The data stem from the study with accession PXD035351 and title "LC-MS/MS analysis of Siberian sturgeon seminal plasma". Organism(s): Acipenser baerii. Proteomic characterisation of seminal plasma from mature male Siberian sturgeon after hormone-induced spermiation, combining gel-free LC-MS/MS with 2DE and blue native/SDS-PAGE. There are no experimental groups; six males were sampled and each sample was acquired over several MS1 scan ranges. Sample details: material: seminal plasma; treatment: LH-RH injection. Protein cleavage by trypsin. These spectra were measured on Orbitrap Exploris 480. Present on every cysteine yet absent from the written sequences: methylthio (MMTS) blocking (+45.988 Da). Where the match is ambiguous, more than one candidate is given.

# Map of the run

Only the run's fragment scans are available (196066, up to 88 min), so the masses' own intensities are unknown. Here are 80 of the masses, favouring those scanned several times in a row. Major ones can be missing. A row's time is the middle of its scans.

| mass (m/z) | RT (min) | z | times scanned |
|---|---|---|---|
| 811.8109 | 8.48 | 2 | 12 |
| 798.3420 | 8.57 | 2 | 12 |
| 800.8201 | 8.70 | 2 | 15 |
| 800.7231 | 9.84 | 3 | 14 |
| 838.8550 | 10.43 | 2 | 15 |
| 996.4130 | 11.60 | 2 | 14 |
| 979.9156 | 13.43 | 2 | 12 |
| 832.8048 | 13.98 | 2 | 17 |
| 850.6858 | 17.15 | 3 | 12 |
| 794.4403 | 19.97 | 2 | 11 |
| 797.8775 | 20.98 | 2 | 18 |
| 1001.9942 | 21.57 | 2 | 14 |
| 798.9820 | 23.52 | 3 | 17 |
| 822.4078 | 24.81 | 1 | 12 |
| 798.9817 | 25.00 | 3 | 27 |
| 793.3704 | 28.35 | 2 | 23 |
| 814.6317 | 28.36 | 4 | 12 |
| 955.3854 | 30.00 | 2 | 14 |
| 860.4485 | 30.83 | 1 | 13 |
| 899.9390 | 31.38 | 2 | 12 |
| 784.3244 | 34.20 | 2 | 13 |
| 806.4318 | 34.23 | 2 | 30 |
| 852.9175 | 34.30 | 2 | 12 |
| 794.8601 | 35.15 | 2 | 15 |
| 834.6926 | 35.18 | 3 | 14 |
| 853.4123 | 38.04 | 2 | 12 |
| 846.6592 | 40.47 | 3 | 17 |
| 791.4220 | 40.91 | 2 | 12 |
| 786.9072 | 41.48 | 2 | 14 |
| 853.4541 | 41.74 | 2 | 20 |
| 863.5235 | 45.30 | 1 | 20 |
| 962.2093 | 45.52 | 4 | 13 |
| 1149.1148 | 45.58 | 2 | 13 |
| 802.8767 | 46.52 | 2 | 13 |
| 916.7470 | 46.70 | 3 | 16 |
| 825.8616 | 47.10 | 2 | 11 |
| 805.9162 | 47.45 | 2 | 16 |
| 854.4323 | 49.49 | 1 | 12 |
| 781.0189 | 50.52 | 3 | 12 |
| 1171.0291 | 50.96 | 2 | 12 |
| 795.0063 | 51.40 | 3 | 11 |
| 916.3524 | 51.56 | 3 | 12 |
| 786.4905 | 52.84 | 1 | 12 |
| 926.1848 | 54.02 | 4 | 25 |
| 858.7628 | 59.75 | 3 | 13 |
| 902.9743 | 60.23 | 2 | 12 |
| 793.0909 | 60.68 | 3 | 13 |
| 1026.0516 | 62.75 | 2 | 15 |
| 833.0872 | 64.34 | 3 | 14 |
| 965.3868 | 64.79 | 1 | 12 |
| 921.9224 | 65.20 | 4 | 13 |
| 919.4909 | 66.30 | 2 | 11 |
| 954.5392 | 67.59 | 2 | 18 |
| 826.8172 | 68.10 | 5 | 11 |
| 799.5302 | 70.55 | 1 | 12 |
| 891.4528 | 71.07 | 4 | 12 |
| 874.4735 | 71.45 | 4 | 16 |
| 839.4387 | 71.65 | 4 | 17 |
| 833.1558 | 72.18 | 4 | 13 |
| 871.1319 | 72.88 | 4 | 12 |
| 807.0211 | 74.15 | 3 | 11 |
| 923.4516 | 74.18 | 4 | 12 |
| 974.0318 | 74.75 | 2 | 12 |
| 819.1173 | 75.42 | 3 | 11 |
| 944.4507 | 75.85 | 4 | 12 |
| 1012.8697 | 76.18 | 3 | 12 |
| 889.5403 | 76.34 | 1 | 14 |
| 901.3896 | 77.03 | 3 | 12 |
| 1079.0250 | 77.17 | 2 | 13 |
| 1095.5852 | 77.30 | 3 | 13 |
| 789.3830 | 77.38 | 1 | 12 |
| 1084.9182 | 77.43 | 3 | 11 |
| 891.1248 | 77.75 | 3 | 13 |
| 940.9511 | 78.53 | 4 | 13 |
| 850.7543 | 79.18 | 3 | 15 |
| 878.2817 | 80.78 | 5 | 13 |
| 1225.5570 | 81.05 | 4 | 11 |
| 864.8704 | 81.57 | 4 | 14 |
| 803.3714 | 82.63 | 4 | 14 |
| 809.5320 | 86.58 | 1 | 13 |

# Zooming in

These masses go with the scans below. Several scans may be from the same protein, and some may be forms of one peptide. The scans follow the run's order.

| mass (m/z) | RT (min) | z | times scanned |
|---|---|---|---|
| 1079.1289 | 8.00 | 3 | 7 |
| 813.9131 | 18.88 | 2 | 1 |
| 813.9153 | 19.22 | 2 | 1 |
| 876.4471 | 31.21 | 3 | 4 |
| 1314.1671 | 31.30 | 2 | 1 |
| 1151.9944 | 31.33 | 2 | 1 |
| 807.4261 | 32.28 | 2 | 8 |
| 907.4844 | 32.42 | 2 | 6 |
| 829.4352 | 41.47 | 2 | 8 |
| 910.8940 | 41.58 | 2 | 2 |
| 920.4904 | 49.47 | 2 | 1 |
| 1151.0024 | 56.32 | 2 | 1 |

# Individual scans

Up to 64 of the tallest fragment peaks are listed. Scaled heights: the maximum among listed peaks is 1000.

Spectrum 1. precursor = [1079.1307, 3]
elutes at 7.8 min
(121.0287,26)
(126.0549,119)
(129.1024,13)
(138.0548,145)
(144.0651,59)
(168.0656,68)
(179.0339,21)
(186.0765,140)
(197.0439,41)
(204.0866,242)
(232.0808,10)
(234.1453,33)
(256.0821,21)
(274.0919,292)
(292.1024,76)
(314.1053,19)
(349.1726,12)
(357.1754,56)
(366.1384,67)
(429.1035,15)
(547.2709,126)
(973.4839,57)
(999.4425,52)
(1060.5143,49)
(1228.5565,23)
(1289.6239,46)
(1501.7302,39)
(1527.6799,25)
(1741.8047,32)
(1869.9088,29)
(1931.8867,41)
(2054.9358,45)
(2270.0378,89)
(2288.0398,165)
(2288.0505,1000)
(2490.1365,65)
Peptide call: SSDESKEHVTQSPDTLPTDSK with O-linked sugar of composition HexNAc1Hex1NeuAc2 (+947.323 Da); the site is not settled
Assignment confidence: 0.90
Source protein: RNA helicase (EOD39_0614, A0A444TZ99, Acipenser ruthenus)
Annotation: 2288.0505 -> Y0; 274.0919 -> NeuAc-H2O oxonium; 204.0866 -> HexNAc oxonium; 138.0548 -> HexNAc fragment oxonium; 186.0765 -> HexNAc-H2O oxonium; 547.2709 -> y(5); 292.1024 -> NeuAc oxonium; 168.0656 -> HexNAc-2H2O oxonium; 366.1384 -> HexHexNAc oxonium; 144.0651 -> HexNAc fragment oxonium; 973.4839 -> y(9); 999.4425 -> b(9); 1060.5143 -> y(10); 1289.6239 -> y(12); 2054.9358 -> b(19); 234.1453 -> y(2); 1741.8047 -> b(16); 1869.9088 -> y(17); 1527.6799 -> b(14); 1228.5565 -> b(11); 129.1024 -> y(1)-H2O; 349.1726 -> y(3)

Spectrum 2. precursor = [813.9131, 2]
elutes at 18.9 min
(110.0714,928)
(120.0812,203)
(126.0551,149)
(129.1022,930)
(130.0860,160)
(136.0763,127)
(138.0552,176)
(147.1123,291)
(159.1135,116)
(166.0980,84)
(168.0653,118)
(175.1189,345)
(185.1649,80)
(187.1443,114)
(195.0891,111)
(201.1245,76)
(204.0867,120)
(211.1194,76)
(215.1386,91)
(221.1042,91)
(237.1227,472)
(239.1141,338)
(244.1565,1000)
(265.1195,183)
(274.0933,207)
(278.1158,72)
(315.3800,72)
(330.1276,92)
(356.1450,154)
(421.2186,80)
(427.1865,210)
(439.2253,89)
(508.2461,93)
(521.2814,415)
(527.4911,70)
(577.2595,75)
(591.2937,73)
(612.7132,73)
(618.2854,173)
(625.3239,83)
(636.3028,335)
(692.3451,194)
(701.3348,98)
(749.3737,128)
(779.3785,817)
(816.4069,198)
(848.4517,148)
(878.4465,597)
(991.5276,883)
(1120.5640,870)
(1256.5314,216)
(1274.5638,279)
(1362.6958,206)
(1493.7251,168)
Peptide call: TYNKELVSGNQFAR
Assignment confidence: 0.99
Source protein: RNA helicase (EOD39_0614, A0A444TZ99, Acipenser ruthenus)
Annotation: 991.5276 -> y(9); 1120.5640 -> y(10); 779.3785 -> y(7); 878.4465 -> y(8); 237.1227 -> a(2); 521.2814 -> y(4); 175.1189 -> y(1); 636.3028 -> b(5); 1362.6958 -> y(12); 120.0812 -> imm(F); 692.3451 -> y(6); 265.1195 -> b(2); 618.2854 -> b(5)-H2O; 848.4517 -> b(7); 749.3737 -> b(6); 136.0763 -> imm(Y)

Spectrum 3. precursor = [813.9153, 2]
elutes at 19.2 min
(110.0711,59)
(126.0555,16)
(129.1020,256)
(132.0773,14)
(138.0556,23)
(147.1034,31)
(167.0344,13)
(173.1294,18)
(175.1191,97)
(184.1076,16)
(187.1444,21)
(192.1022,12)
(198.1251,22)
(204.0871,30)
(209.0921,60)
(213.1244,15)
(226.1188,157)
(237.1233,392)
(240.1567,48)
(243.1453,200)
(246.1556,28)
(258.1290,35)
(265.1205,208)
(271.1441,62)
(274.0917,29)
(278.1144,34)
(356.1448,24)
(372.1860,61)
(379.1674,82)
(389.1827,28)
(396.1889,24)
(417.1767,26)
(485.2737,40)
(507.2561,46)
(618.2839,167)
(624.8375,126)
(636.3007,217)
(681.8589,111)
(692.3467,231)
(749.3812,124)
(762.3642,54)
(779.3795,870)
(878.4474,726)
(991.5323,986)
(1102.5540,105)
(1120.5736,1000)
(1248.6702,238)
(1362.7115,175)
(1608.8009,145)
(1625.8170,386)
Same precursor as scan 2 and at about the same time. Recurring here: that scan's b(6), y(1), y(6), y(7), y(8), y(9), y(10) and y(12).
Peptide call: TYNKELVSGNQFAR
Assignment confidence: 0.99
Source protein: RNA helicase (EOD39_0614, A0A444TZ99, Acipenser ruthenus)
Annotation: 1120.5736 -> y(10); 991.5323 -> y(9); 779.3795 -> y(7); 878.4474 -> y(8); 237.1233 -> a(2); 1248.6702 -> y(11); 692.3467 -> y(6); 636.3007 -> b(5); 265.1205 -> b(2); 243.1453 -> NK internal; 1362.7115 -> y(12); 618.2839 -> b(5)-H2O; 624.8375 -> y(11)^2+; 749.3812 -> b(6); 681.8589 -> y(12)^2+; 1102.5540 -> y(10)-H2O; 175.1191 -> y(1); 372.1860 -> NKE internal; 507.2561 -> b(4); 485.2737 -> NKEL internal; 278.1144 -> YN internal; 246.1556 -> y(2)

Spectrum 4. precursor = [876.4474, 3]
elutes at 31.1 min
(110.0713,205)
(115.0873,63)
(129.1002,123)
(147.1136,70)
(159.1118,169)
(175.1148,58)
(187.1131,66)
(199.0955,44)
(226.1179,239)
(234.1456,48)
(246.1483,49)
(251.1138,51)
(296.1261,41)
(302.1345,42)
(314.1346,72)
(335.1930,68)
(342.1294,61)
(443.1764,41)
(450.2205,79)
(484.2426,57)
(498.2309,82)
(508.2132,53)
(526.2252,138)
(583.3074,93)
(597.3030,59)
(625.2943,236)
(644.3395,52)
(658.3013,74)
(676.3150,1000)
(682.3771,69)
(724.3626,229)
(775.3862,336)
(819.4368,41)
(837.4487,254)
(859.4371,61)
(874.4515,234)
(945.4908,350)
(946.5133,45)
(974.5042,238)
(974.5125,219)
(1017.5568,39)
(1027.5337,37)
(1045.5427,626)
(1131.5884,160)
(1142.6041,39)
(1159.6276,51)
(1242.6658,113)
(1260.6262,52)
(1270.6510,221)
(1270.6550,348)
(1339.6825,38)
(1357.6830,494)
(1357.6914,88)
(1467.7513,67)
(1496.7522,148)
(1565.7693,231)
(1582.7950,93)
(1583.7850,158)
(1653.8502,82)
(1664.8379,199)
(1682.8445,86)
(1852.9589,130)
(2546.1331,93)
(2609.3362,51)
Peptide call: SVDSHVVIHAPQPESVAVVPEDTSK
Assignment confidence: 0.99
Source protein: RNA helicase (EOD39_0614, A0A444TZ99, Acipenser ruthenus)
Annotation: 676.3150 -> y(6); 1045.5427 -> b(10); 1357.6830 -> y(13); 945.4908 -> y(9); 1270.6550 -> b(12); 775.3862 -> y(7); 837.4487 -> b(8); 226.1179 -> PQ internal; 974.5042 -> b(9); 625.2943 -> b(6); 874.4515 -> y(8); 1565.7693 -> b(15)-H2O; 724.3626 -> b(7); 110.0713 -> imm(H); 1664.8379 -> b(16)-H2O; 159.1118 -> a(2); 1131.5884 -> y(11); 1583.7850 -> b(15); 1496.7522 -> b(14); 526.2252 -> b(5); 1852.9589 -> b(18); 1242.6658 -> a(12); 1582.7950 -> y(15); 583.3074 -> PESVAV internal; 1682.8445 -> b(16); 1653.8502 -> y(16); 498.2309 -> a(5); 450.2205 -> y(4); 658.3013 -> y(6)-H2O; 314.1346 -> PES internal; 147.1136 -> y(1); 335.1930 -> y(3); 342.1294 -> PED internal; 597.3030 -> a(6); 484.2426 -> PESVA internal; 508.2132 -> b(5)-H2O; 1260.6262 -> y(12); 234.1456 -> y(2); 946.5133 -> a(9); 302.1345 -> b(3); 296.1261 -> PES-H2O internal; 819.4368 -> b(8)-H2O; 443.1764 -> PEDT internal; 1142.6041 -> b(11); 1339.6825 -> y(13)-H2O; 1027.5337 -> b(10)-H2O

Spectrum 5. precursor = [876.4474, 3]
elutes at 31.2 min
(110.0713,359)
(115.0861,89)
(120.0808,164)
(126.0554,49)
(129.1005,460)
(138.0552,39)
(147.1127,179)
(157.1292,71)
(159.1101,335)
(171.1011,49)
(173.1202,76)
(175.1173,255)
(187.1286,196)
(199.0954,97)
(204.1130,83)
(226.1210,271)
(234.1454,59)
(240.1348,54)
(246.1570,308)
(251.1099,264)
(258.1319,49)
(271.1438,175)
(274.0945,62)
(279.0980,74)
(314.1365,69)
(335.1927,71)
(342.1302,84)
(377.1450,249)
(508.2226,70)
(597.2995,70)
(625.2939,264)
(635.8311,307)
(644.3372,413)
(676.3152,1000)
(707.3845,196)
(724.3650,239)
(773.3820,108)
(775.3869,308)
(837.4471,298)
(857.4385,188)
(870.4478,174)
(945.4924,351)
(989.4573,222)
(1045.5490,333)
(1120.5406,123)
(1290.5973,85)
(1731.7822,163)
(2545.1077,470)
Same precursor as scan 4 and at about the same time. Shared peaks include that scan's b(8), b(10), y(1), y(2), y(3), y(6), y(7) and y(9).
Peptide call: SVDSHVVIHAPQPESVAVVPEDTSK
Assignment confidence: 0.90
Source protein: RNA helicase (EOD39_0614, A0A444TZ99, Acipenser ruthenus)
Annotation: 676.3152 -> y(6); 110.0713 -> imm(H); 945.4924 -> y(9); 1045.5490 -> b(10); 775.3869 -> y(7); 635.8311 -> b(12)^2+; 837.4471 -> b(8); 226.1210 -> PQ internal; 625.2939 -> b(6); 724.3650 -> b(7); 147.1127 -> y(1); 870.4478 -> precursor-H2O^3+; 342.1302 -> PED internal; 335.1927 -> y(3); 597.2995 -> a(6); 314.1365 -> PES internal; 234.1454 -> y(2)

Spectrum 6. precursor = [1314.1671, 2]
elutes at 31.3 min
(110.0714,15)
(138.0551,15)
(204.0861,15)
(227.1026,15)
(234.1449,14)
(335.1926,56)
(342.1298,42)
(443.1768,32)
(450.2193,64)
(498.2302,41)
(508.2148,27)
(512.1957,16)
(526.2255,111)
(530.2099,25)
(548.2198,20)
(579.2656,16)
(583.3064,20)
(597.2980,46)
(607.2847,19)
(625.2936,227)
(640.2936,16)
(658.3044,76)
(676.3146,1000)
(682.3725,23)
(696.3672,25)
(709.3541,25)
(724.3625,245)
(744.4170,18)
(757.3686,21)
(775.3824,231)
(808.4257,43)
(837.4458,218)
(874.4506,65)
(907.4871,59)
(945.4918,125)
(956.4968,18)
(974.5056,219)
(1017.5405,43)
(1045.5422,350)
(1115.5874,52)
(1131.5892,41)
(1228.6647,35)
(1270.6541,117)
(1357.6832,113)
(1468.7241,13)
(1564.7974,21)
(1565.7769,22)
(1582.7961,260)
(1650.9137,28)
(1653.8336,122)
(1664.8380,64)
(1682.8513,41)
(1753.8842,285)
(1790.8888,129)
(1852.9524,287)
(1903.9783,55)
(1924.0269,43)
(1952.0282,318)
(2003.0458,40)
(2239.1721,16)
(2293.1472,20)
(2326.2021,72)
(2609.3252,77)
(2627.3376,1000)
The same neutral mass as scan 4, in a different charge state and at about the same time. Shared peaks include scan 4's y(6), y(7), y(8), y(9), y(11), y(13), y(15) and y(16).
Peptide call: SVDSHVVIHAPQPESVAVVPEDTSK
Assignment confidence: 0.99
Source protein: RNA helicase (EOD39_0614, A0A444TZ99, Acipenser ruthenus)
Annotation: 676.3146 -> y(6); 2627.3376 -> precursor; 1045.5422 -> b(10); 1952.0282 -> b(19); 1852.9524 -> b(18); 1753.8842 -> b(17); 1582.7961 -> y(15); 724.3625 -> b(7); 775.3824 -> y(7); 625.2936 -> b(6); 974.5056 -> b(9); 837.4458 -> b(8); 1790.8888 -> y(17); 945.4918 -> y(9); 1653.8336 -> y(16); 1270.6541 -> b(12); 1357.6832 -> y(13); 526.2255 -> b(5); 658.3044 -> y(6)-H2O; 2326.2021 -> y(22); 874.4506 -> y(8); 1664.8380 -> b(16)-H2O; 450.2193 -> y(4); 335.1926 -> y(3); 1903.9783 -> y(18); 597.2980 -> a(6); 1924.0269 -> a(19); 342.1298 -> PED internal; 1131.5892 -> y(11); 1682.8513 -> b(16); 498.2302 -> a(5); 2003.0458 -> y(19); 443.1768 -> PEDT internal; 508.2148 -> b(5)-H2O; 530.2099 -> PEDTS internal; 696.3672 -> a(7); 1565.7769 -> b(15)-H2O; 1564.7974 -> y(15)-H2O; 757.3686 -> y(7)-H2O; 2293.1472 -> b(22); 583.3064 -> PESVAV internal; 607.2847 -> b(6)-H2O; 956.4968 -> b(9)-H2O; 579.2656 -> y(5); 2239.1721 -> y(21); 227.1026 -> PE internal; 110.0714 -> imm(H); 234.1449 -> y(2); 1468.7241 -> y(14)-NH3

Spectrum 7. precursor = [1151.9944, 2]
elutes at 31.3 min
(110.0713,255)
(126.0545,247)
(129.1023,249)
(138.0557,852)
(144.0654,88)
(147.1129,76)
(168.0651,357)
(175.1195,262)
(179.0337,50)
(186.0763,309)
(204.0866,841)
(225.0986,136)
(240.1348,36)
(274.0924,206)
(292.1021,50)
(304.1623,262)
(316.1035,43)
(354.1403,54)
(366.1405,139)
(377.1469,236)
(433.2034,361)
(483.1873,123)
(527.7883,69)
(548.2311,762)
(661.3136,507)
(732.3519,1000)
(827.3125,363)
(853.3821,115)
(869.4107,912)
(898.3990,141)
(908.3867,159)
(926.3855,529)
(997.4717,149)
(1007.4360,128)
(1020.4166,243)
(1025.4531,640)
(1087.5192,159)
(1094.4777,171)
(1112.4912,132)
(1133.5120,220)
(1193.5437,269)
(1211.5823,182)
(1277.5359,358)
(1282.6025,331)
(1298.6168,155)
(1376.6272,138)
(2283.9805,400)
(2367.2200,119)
Peptide call: HSEETNEVVSVACHALDEER via the M+3 peak
Assignment confidence: 0.99
Source protein: RNA helicase (EOD39_0614, A0A444TZ99, Acipenser ruthenus)
Annotation: 732.3519 -> y(6); 869.4107 -> y(7); 548.2311 -> y(4); 1025.4531 -> b(9); 926.3855 -> b(8); 661.3136 -> y(5); 827.3125 -> b(7); 433.2034 -> y(3); 1282.6025 -> b(12); 1193.5437 -> b(11)-H2O; 175.1195 -> y(1); 304.1623 -> y(2); 110.0713 -> imm(H); 1094.4777 -> b(10)-H2O; 225.0986 -> b(2); 1112.4912 -> b(10); 1007.4360 -> b(9)-H2O; 483.1873 -> b(4); 354.1403 -> b(3)

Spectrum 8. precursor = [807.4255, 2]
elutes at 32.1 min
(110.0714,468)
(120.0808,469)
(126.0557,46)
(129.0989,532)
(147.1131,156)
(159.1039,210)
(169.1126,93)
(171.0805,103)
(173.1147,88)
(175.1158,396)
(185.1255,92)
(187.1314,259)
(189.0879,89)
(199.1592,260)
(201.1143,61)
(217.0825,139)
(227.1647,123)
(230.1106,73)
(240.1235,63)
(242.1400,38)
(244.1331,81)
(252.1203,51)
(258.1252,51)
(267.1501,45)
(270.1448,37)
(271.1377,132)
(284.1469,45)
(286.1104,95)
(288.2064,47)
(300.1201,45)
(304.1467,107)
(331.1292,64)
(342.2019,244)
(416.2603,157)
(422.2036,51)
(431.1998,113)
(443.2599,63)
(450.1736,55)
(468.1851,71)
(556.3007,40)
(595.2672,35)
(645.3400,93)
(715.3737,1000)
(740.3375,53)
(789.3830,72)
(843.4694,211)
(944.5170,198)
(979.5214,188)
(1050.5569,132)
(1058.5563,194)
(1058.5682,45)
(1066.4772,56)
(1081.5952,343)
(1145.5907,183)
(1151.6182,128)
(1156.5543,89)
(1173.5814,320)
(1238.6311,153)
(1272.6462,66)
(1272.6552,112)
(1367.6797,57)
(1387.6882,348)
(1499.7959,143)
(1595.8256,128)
Peptide call: LLDVDNTKPSDLQR
Assignment confidence: 0.99
Source protein: RNA helicase (EOD39_0614, A0A444TZ99, Acipenser ruthenus)
Annotation: 715.3737 -> y(6); 175.1158 -> y(1); 1387.6882 -> y(12); 1173.5814 -> y(10); 342.2019 -> b(3); 843.4694 -> y(7); 944.5170 -> y(8); 1058.5563 -> y(9); 979.5214 -> b(9)-NH3; 416.2603 -> y(3); 1272.6552 -> y(11); 1156.5543 -> y(10)-NH3; 300.1201 -> PSD internal; 556.3007 -> b(5)

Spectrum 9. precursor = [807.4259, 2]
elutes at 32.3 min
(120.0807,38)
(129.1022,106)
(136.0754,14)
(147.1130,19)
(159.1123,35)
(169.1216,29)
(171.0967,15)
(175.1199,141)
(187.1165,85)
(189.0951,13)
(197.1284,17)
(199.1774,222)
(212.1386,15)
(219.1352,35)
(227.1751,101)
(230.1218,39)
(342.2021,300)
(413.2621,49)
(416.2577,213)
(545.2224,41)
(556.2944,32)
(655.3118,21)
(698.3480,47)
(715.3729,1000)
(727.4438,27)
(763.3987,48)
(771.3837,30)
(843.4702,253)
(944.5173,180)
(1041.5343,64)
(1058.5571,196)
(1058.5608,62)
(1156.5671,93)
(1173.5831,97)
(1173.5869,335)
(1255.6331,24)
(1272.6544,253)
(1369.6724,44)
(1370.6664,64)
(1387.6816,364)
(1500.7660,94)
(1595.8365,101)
Same precursor as scan 8 and at about the same time. The peaks in common include that scan's y(3), y(6), y(7), y(8), y(9), y(10), y(11) and y(12).
Peptide call: LLDVDNTKPSDLQR
Assignment confidence: 0.99
Source protein: RNA helicase (EOD39_0614, A0A444TZ99, Acipenser ruthenus)
Annotation: 715.3729 -> y(6); 1387.6816 -> y(12); 1173.5869 -> y(10); 342.2021 -> b(3); 843.4702 -> y(7); 1272.6544 -> y(11); 416.2577 -> y(3); 1058.5571 -> y(9); 944.5173 -> y(8); 175.1199 -> y(1); 227.1751 -> b(2); 1500.7660 -> y(13); 1156.5671 -> y(10)-NH3; 1041.5343 -> y(9)-NH3; 1370.6664 -> y(12)-NH3; 698.3480 -> y(6)-NH3; 1369.6724 -> y(12)-H2O; 556.2944 -> b(5); 771.3837 -> b(7); 1255.6331 -> y(11)-NH3

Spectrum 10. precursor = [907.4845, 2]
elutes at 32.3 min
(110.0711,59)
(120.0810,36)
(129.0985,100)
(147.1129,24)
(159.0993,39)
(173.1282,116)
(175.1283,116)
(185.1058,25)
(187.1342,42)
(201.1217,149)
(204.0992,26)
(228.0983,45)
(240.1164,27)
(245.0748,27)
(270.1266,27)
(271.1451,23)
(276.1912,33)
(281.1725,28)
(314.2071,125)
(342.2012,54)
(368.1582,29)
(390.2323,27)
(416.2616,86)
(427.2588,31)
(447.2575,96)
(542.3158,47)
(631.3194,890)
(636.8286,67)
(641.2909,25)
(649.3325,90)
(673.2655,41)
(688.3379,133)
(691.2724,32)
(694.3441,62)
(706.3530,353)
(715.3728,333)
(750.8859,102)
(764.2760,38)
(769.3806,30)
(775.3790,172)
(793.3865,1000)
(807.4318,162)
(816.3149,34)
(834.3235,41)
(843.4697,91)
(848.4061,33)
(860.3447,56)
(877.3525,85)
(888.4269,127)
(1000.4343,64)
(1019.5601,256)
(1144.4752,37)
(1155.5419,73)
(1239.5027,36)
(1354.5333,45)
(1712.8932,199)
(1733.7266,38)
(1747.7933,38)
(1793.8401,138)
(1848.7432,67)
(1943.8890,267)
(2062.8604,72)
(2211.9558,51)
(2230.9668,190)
Against scan 9, the neutral mass is about 200.12 Da heavier. The peaks in common include that scan's y(3), y(6) and y(7). Moved by the same mass: that scan's b(3) to 542.3158 (b(5) here).
Peptide call: TVLLDVDNTKPSDLQR
Assignment confidence: 0.99
Source protein: RNA helicase (EOD39_0614, A0A444TZ99, Acipenser ruthenus)
Annotation: 715.3728 -> y(6); 1712.8932 -> y(15); 807.4318 -> y(14)^2+; 201.1217 -> b(2); 314.2071 -> b(3); 173.1282 -> a(2); 750.8859 -> y(13)^2+; 843.4697 -> y(7); 416.2616 -> y(3); 636.8286 -> y(11)^2+; 694.3441 -> y(12)^2+; 342.2012 -> LLD internal; 542.3158 -> b(5)

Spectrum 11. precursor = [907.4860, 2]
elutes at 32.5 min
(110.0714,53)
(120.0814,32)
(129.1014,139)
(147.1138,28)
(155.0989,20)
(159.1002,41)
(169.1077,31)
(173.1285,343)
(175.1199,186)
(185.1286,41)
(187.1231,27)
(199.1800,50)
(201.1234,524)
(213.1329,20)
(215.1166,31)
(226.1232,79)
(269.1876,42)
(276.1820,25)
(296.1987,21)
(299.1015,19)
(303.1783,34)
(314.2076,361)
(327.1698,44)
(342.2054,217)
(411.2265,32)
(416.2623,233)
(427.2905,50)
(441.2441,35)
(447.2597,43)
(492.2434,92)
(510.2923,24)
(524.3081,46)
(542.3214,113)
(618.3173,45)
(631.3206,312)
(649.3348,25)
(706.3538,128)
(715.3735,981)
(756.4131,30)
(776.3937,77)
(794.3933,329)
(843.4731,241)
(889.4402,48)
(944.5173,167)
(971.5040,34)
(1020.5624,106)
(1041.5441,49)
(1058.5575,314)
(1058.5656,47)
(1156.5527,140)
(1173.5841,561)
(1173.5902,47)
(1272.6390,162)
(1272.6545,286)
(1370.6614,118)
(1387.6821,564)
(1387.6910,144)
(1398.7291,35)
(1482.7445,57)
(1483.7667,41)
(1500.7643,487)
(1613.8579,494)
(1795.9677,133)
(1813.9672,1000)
Same precursor as scan 10 and at about the same time. Recurring here: scan 10's b(2), b(3), b(5), y(3), y(6) and y(7).
Peptide call: TVLLDVDNTKPSDLQR
Assignment confidence: 0.99
Source protein: RNA helicase (EOD39_0614, A0A444TZ99, Acipenser ruthenus)
Annotation: 1813.9672 -> precursor; 715.3735 -> y(6); 1387.6821 -> y(12); 1173.5841 -> y(10); 201.1234 -> b(2); 1613.8579 -> y(14); 1500.7643 -> y(13); 314.2076 -> b(3); 173.1285 -> a(2); 1058.5575 -> y(9); 1272.6545 -> y(11); 843.4731 -> y(7); 416.2623 -> y(3); 342.2054 -> LLD internal; 175.1199 -> y(1); 944.5173 -> y(8); 1156.5527 -> y(10)-NH3; 1370.6614 -> y(12)-NH3; 542.3214 -> b(5); 1482.7445 -> y(13)-H2O; 427.2905 -> b(4); 524.3081 -> b(5)-H2O; 618.3173 -> y(5); 441.2441 -> NTKP internal; 971.5040 -> b(9); 303.1783 -> y(2); 756.4131 -> b(7); 296.1987 -> b(3)-H2O

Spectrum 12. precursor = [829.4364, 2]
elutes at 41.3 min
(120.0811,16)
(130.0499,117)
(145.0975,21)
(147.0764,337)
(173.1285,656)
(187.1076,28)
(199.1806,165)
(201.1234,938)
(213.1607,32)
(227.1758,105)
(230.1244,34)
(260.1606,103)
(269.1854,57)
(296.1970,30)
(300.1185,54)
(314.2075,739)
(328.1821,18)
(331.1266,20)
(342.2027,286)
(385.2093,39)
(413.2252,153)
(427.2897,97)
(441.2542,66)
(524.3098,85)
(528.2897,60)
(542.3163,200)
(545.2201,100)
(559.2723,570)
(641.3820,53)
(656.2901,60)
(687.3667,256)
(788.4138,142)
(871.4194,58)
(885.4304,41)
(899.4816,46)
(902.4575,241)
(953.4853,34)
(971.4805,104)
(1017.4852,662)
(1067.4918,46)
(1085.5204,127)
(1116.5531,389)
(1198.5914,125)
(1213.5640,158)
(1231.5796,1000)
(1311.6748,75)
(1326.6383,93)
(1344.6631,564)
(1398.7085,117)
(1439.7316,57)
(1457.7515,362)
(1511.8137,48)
Against scan 10, the neutral mass is about 156.10 Da lighter. Recurring here: scan 10's b(2), b(3) and b(5). Shifted by that mass: that scan's y(3) to 260.1606 (y(2) here), y(6) to 559.2723 (y(5) here), y(7) to 687.3667 (y(6) here).
Peptide call: TVLLDVDNTKPSDLQ
Assignment confidence: 0.98
Source protein: RNA helicase (EOD39_0614, A0A444TZ99, Acipenser ruthenus)
Annotation: 1231.5796 -> y(11); 201.1234 -> b(2); 314.2075 -> b(3); 1017.4852 -> y(9); 173.1285 -> a(2); 559.2723 -> y(5); 1344.6631 -> y(12); 1116.5531 -> y(10); 1457.7515 -> y(13); 147.0764 -> y(1); 342.2027 -> LLD internal; 687.3667 -> y(6); 902.4575 -> y(8); 542.3163 -> b(5); 199.1806 -> LL-CO internal; 1213.5640 -> y(11)-H2O; 788.4138 -> y(7); 1398.7085 -> b(13); 130.0499 -> y(1)-NH3; 227.1758 -> LL internal; 260.1606 -> y(2); 427.2897 -> b(4); 524.3098 -> b(5)-H2O; 1439.7316 -> y(13)-H2O; 300.1185 -> PSD internal; 641.3820 -> b(6); 885.4304 -> y(8)-NH3; 953.4853 -> b(9)-H2O; 213.1607 -> VL internal; 296.1970 -> b(3)-H2O; 331.1266 -> DNT internal

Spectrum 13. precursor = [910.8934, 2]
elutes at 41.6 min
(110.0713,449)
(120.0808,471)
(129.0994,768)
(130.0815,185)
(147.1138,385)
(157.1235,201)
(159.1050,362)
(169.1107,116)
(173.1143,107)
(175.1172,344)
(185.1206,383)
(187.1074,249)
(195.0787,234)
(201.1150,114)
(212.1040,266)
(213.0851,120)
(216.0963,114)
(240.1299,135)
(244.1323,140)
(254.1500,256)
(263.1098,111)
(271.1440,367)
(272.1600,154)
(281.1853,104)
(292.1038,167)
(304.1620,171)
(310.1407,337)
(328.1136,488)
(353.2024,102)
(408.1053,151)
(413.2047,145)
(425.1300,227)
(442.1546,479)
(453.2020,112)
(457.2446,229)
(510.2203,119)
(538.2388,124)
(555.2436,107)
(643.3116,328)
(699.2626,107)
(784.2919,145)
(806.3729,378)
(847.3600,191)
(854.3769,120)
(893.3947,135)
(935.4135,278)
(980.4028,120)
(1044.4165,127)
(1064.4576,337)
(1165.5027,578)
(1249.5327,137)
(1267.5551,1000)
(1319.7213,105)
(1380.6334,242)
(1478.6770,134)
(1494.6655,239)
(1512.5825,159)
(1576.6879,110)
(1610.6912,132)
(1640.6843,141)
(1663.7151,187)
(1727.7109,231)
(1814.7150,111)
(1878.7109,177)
Peptide call: NPDDITTEEYGEFYK
Assignment confidence: 0.99
Source protein: Heat shock protein HSP 90-beta (EOD39_9972, A0A444TZ07, Acipenser ruthenus)
Annotation: 1165.5027 -> y(9); 328.1136 -> PDD internal; 442.1546 -> b(4); 120.0808 -> imm(F); 147.1138 -> y(1); 806.3729 -> y(6); 1064.4576 -> y(8); 643.3116 -> y(5); 935.4135 -> y(7); 212.1040 -> b(2); 1494.6655 -> y(12); 195.0787 -> b(2)-NH3; 457.2446 -> y(3); 425.1300 -> b(4)-NH3; 1249.5327 -> y(10)-NH3; 555.2436 -> b(5)

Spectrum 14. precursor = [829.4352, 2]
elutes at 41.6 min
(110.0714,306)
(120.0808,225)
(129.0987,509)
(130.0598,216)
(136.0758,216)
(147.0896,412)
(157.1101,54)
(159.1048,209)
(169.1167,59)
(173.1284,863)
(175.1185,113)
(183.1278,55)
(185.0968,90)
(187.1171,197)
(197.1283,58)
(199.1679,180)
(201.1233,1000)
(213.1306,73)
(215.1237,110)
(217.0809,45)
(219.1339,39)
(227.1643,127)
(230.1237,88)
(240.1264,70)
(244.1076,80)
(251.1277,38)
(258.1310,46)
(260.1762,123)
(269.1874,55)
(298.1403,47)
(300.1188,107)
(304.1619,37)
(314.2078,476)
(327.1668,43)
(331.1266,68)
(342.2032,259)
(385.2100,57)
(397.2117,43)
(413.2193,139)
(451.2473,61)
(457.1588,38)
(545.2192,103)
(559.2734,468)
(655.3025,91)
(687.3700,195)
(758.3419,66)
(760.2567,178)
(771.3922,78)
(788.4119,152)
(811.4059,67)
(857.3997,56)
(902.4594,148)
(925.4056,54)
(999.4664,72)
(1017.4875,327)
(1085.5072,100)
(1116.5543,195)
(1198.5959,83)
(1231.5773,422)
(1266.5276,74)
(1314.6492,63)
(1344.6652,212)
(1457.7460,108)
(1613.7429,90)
Same precursor as scan 12 and at about the same time. Recurring here: scan 12's y(6), y(7), y(8), y(9), y(10), y(11), y(12) and y(13).
Peptide call: TVLLDVDNTKPSDLQ
Assignment confidence: 0.99
Source protein: RNA helicase (EOD39_0614, A0A444TZ99, Acipenser ruthenus)
Annotation: 201.1233 -> b(2); 173.1284 -> a(2); 314.2078 -> b(3); 559.2734 -> y(5); 1231.5773 -> y(11); 1017.4875 -> y(9); 342.2032 -> LLD internal; 1344.6652 -> y(12); 687.3700 -> y(6); 1116.5543 -> y(10); 788.4119 -> y(7); 902.4594 -> y(8); 1457.7460 -> y(13); 300.1188 -> PSD internal; 771.3922 -> y(7)-NH3; 999.4664 -> y(9)-H2O; 331.1266 -> DNT internal

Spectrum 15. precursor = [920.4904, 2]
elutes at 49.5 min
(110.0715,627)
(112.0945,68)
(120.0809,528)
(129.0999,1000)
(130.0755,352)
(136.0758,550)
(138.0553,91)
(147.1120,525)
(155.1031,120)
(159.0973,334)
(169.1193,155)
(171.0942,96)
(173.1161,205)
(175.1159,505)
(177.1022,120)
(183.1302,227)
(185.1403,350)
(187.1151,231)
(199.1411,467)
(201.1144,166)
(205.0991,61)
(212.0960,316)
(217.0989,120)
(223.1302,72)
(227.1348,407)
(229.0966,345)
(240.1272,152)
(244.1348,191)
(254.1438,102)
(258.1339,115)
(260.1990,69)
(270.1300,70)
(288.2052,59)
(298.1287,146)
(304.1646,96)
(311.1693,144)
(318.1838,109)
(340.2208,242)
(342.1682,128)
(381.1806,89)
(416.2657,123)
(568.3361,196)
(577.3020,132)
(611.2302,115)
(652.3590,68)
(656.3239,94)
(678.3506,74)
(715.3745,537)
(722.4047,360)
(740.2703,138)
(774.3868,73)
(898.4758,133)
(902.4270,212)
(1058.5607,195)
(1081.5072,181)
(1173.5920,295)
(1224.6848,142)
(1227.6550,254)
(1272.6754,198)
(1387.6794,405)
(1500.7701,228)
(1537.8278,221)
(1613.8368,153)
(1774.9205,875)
Relative to scan 11, the neutral mass is about 26.01 Da heavier. The peaks in common include scan 11's y(3), y(6), y(9), y(10), y(11), y(12), y(13) and y(14). Moved by the same mass: scan 11's b(2) to 227.1348, b(3) to 340.2208, b(5) to 568.3361.
Peptide call: (+26)-TVLLDVDNTKPSDLQR
Assignment confidence: 0.75
Source protein: RNA helicase (EOD39_0614, A0A444TZ99, Acipenser ruthenus), if the peptide is right
Annotation: 715.3745 -> y(6); 175.1159 -> y(1); 199.1411 -> a(2); 227.1348 -> b(2); 1387.6794 -> y(12); 1173.5920 -> y(10); 340.2208 -> b(3); 1500.7701 -> y(13); 1537.8278 -> b(14); 1272.6754 -> y(11); 568.3361 -> b(5); 1058.5607 -> y(9); 1613.8368 -> y(14); 416.2657 -> y(3)

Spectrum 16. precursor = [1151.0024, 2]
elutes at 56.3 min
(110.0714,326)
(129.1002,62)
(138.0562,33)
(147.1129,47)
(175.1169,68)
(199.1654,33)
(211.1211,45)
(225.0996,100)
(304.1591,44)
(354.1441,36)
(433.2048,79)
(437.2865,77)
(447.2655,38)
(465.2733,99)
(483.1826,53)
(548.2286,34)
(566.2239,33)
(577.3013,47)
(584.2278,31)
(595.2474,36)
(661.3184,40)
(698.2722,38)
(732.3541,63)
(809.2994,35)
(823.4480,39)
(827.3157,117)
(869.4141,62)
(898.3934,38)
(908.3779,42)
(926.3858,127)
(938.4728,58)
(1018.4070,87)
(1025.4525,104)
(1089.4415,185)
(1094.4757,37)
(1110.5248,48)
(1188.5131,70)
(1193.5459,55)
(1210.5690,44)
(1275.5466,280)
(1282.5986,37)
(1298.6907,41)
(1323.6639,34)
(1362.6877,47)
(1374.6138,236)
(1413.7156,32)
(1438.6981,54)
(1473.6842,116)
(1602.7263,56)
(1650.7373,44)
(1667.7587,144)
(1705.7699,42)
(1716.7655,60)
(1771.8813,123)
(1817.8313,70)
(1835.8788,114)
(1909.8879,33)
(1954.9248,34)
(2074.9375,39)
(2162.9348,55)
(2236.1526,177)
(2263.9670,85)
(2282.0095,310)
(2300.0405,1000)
Peptide call: HSEETNEVVSVACHALDEER via the M+1 peak
Assignment confidence: 0.99
Source protein: RNA helicase (EOD39_0614, A0A444TZ99, Acipenser ruthenus)
Annotation: 110.0714 -> imm(H); 1275.5466 -> y(11); 1374.6138 -> y(12); 1089.4415 -> y(9); 926.3858 -> b(8); 827.3157 -> b(7); 1473.6842 -> y(13); 1025.4525 -> b(9); 225.0996 -> b(2); 1018.4070 -> y(8); 433.2048 -> y(3); 1188.5131 -> y(10); 1817.8313 -> y(16); 175.1169 -> y(1); 732.3541 -> y(6); 869.4141 -> y(7); 1716.7655 -> y(15); 1602.7263 -> y(14); 1193.5459 -> b(11)-H2O; 2162.9348 -> y(19); 483.1826 -> b(4); 304.1591 -> y(2); 908.3779 -> b(8)-H2O; 661.3184 -> y(5); 898.3934 -> a(8); 698.2722 -> b(6); 1282.5986 -> b(12); 1094.4757 -> b(10)-H2O; 354.1441 -> b(3); 809.2994 -> b(7)-H2O; 548.2286 -> y(4); 566.2239 -> b(5)-H2O; 584.2278 -> b(5)

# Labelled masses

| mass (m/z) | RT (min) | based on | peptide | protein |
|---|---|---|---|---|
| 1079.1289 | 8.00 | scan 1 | SSDESKEHVTQSPDTLPTDSK with O-linked sugar of composition HexNAc1Hex1NeuAc2 (+947.323 Da) (unlocalised) | RNA helicase (A0A444TZ99) |
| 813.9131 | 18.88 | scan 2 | TYNKELVSGNQFAR | RNA helicase (A0A444TZ99) |
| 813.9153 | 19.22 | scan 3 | TYNKELVSGNQFAR | RNA helicase (A0A444TZ99) |
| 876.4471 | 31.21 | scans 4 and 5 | SVDSHVVIHAPQPESVAVVPEDTSK | RNA helicase (A0A444TZ99) |
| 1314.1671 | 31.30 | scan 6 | SVDSHVVIHAPQPESVAVVPEDTSK | RNA helicase (A0A444TZ99) |
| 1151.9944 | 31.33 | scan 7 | HSEETNEVVSVACHALDEER via the M+3 peak | RNA helicase (A0A444TZ99) |
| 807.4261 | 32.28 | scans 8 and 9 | LLDVDNTKPSDLQR | RNA helicase (A0A444TZ99) |
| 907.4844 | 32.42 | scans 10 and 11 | TVLLDVDNTKPSDLQR | RNA helicase (A0A444TZ99) |
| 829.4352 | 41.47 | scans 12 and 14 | TVLLDVDNTKPSDLQ | RNA helicase (A0A444TZ99) |
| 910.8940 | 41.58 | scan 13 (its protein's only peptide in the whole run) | NPDDITTEEYGEFYK | Heat shock protein HSP 90-beta (A0A444TZ07) (rests on one peptide) |
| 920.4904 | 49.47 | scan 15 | (+26)-TVLLDVDNTKPSDLQR (uncertain) | RNA helicase (A0A444TZ99), if the peptide is right |
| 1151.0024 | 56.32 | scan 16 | HSEETNEVVSVACHALDEER via the M+1 peak | RNA helicase (A0A444TZ99) |

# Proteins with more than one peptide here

- Scans 1, 2, 3, 4, 5, 6, 7, 8, 9, 10, 11, 12, 14 and 16: 7 peptides of RNA helicase (EOD39_0614, A0A444TZ99, Acipenser ruthenus). These scans cover residues 21-34, 92-111, 180-195, 207-227 and 280-304 of its 730 residues. Scan 15 may belong here too.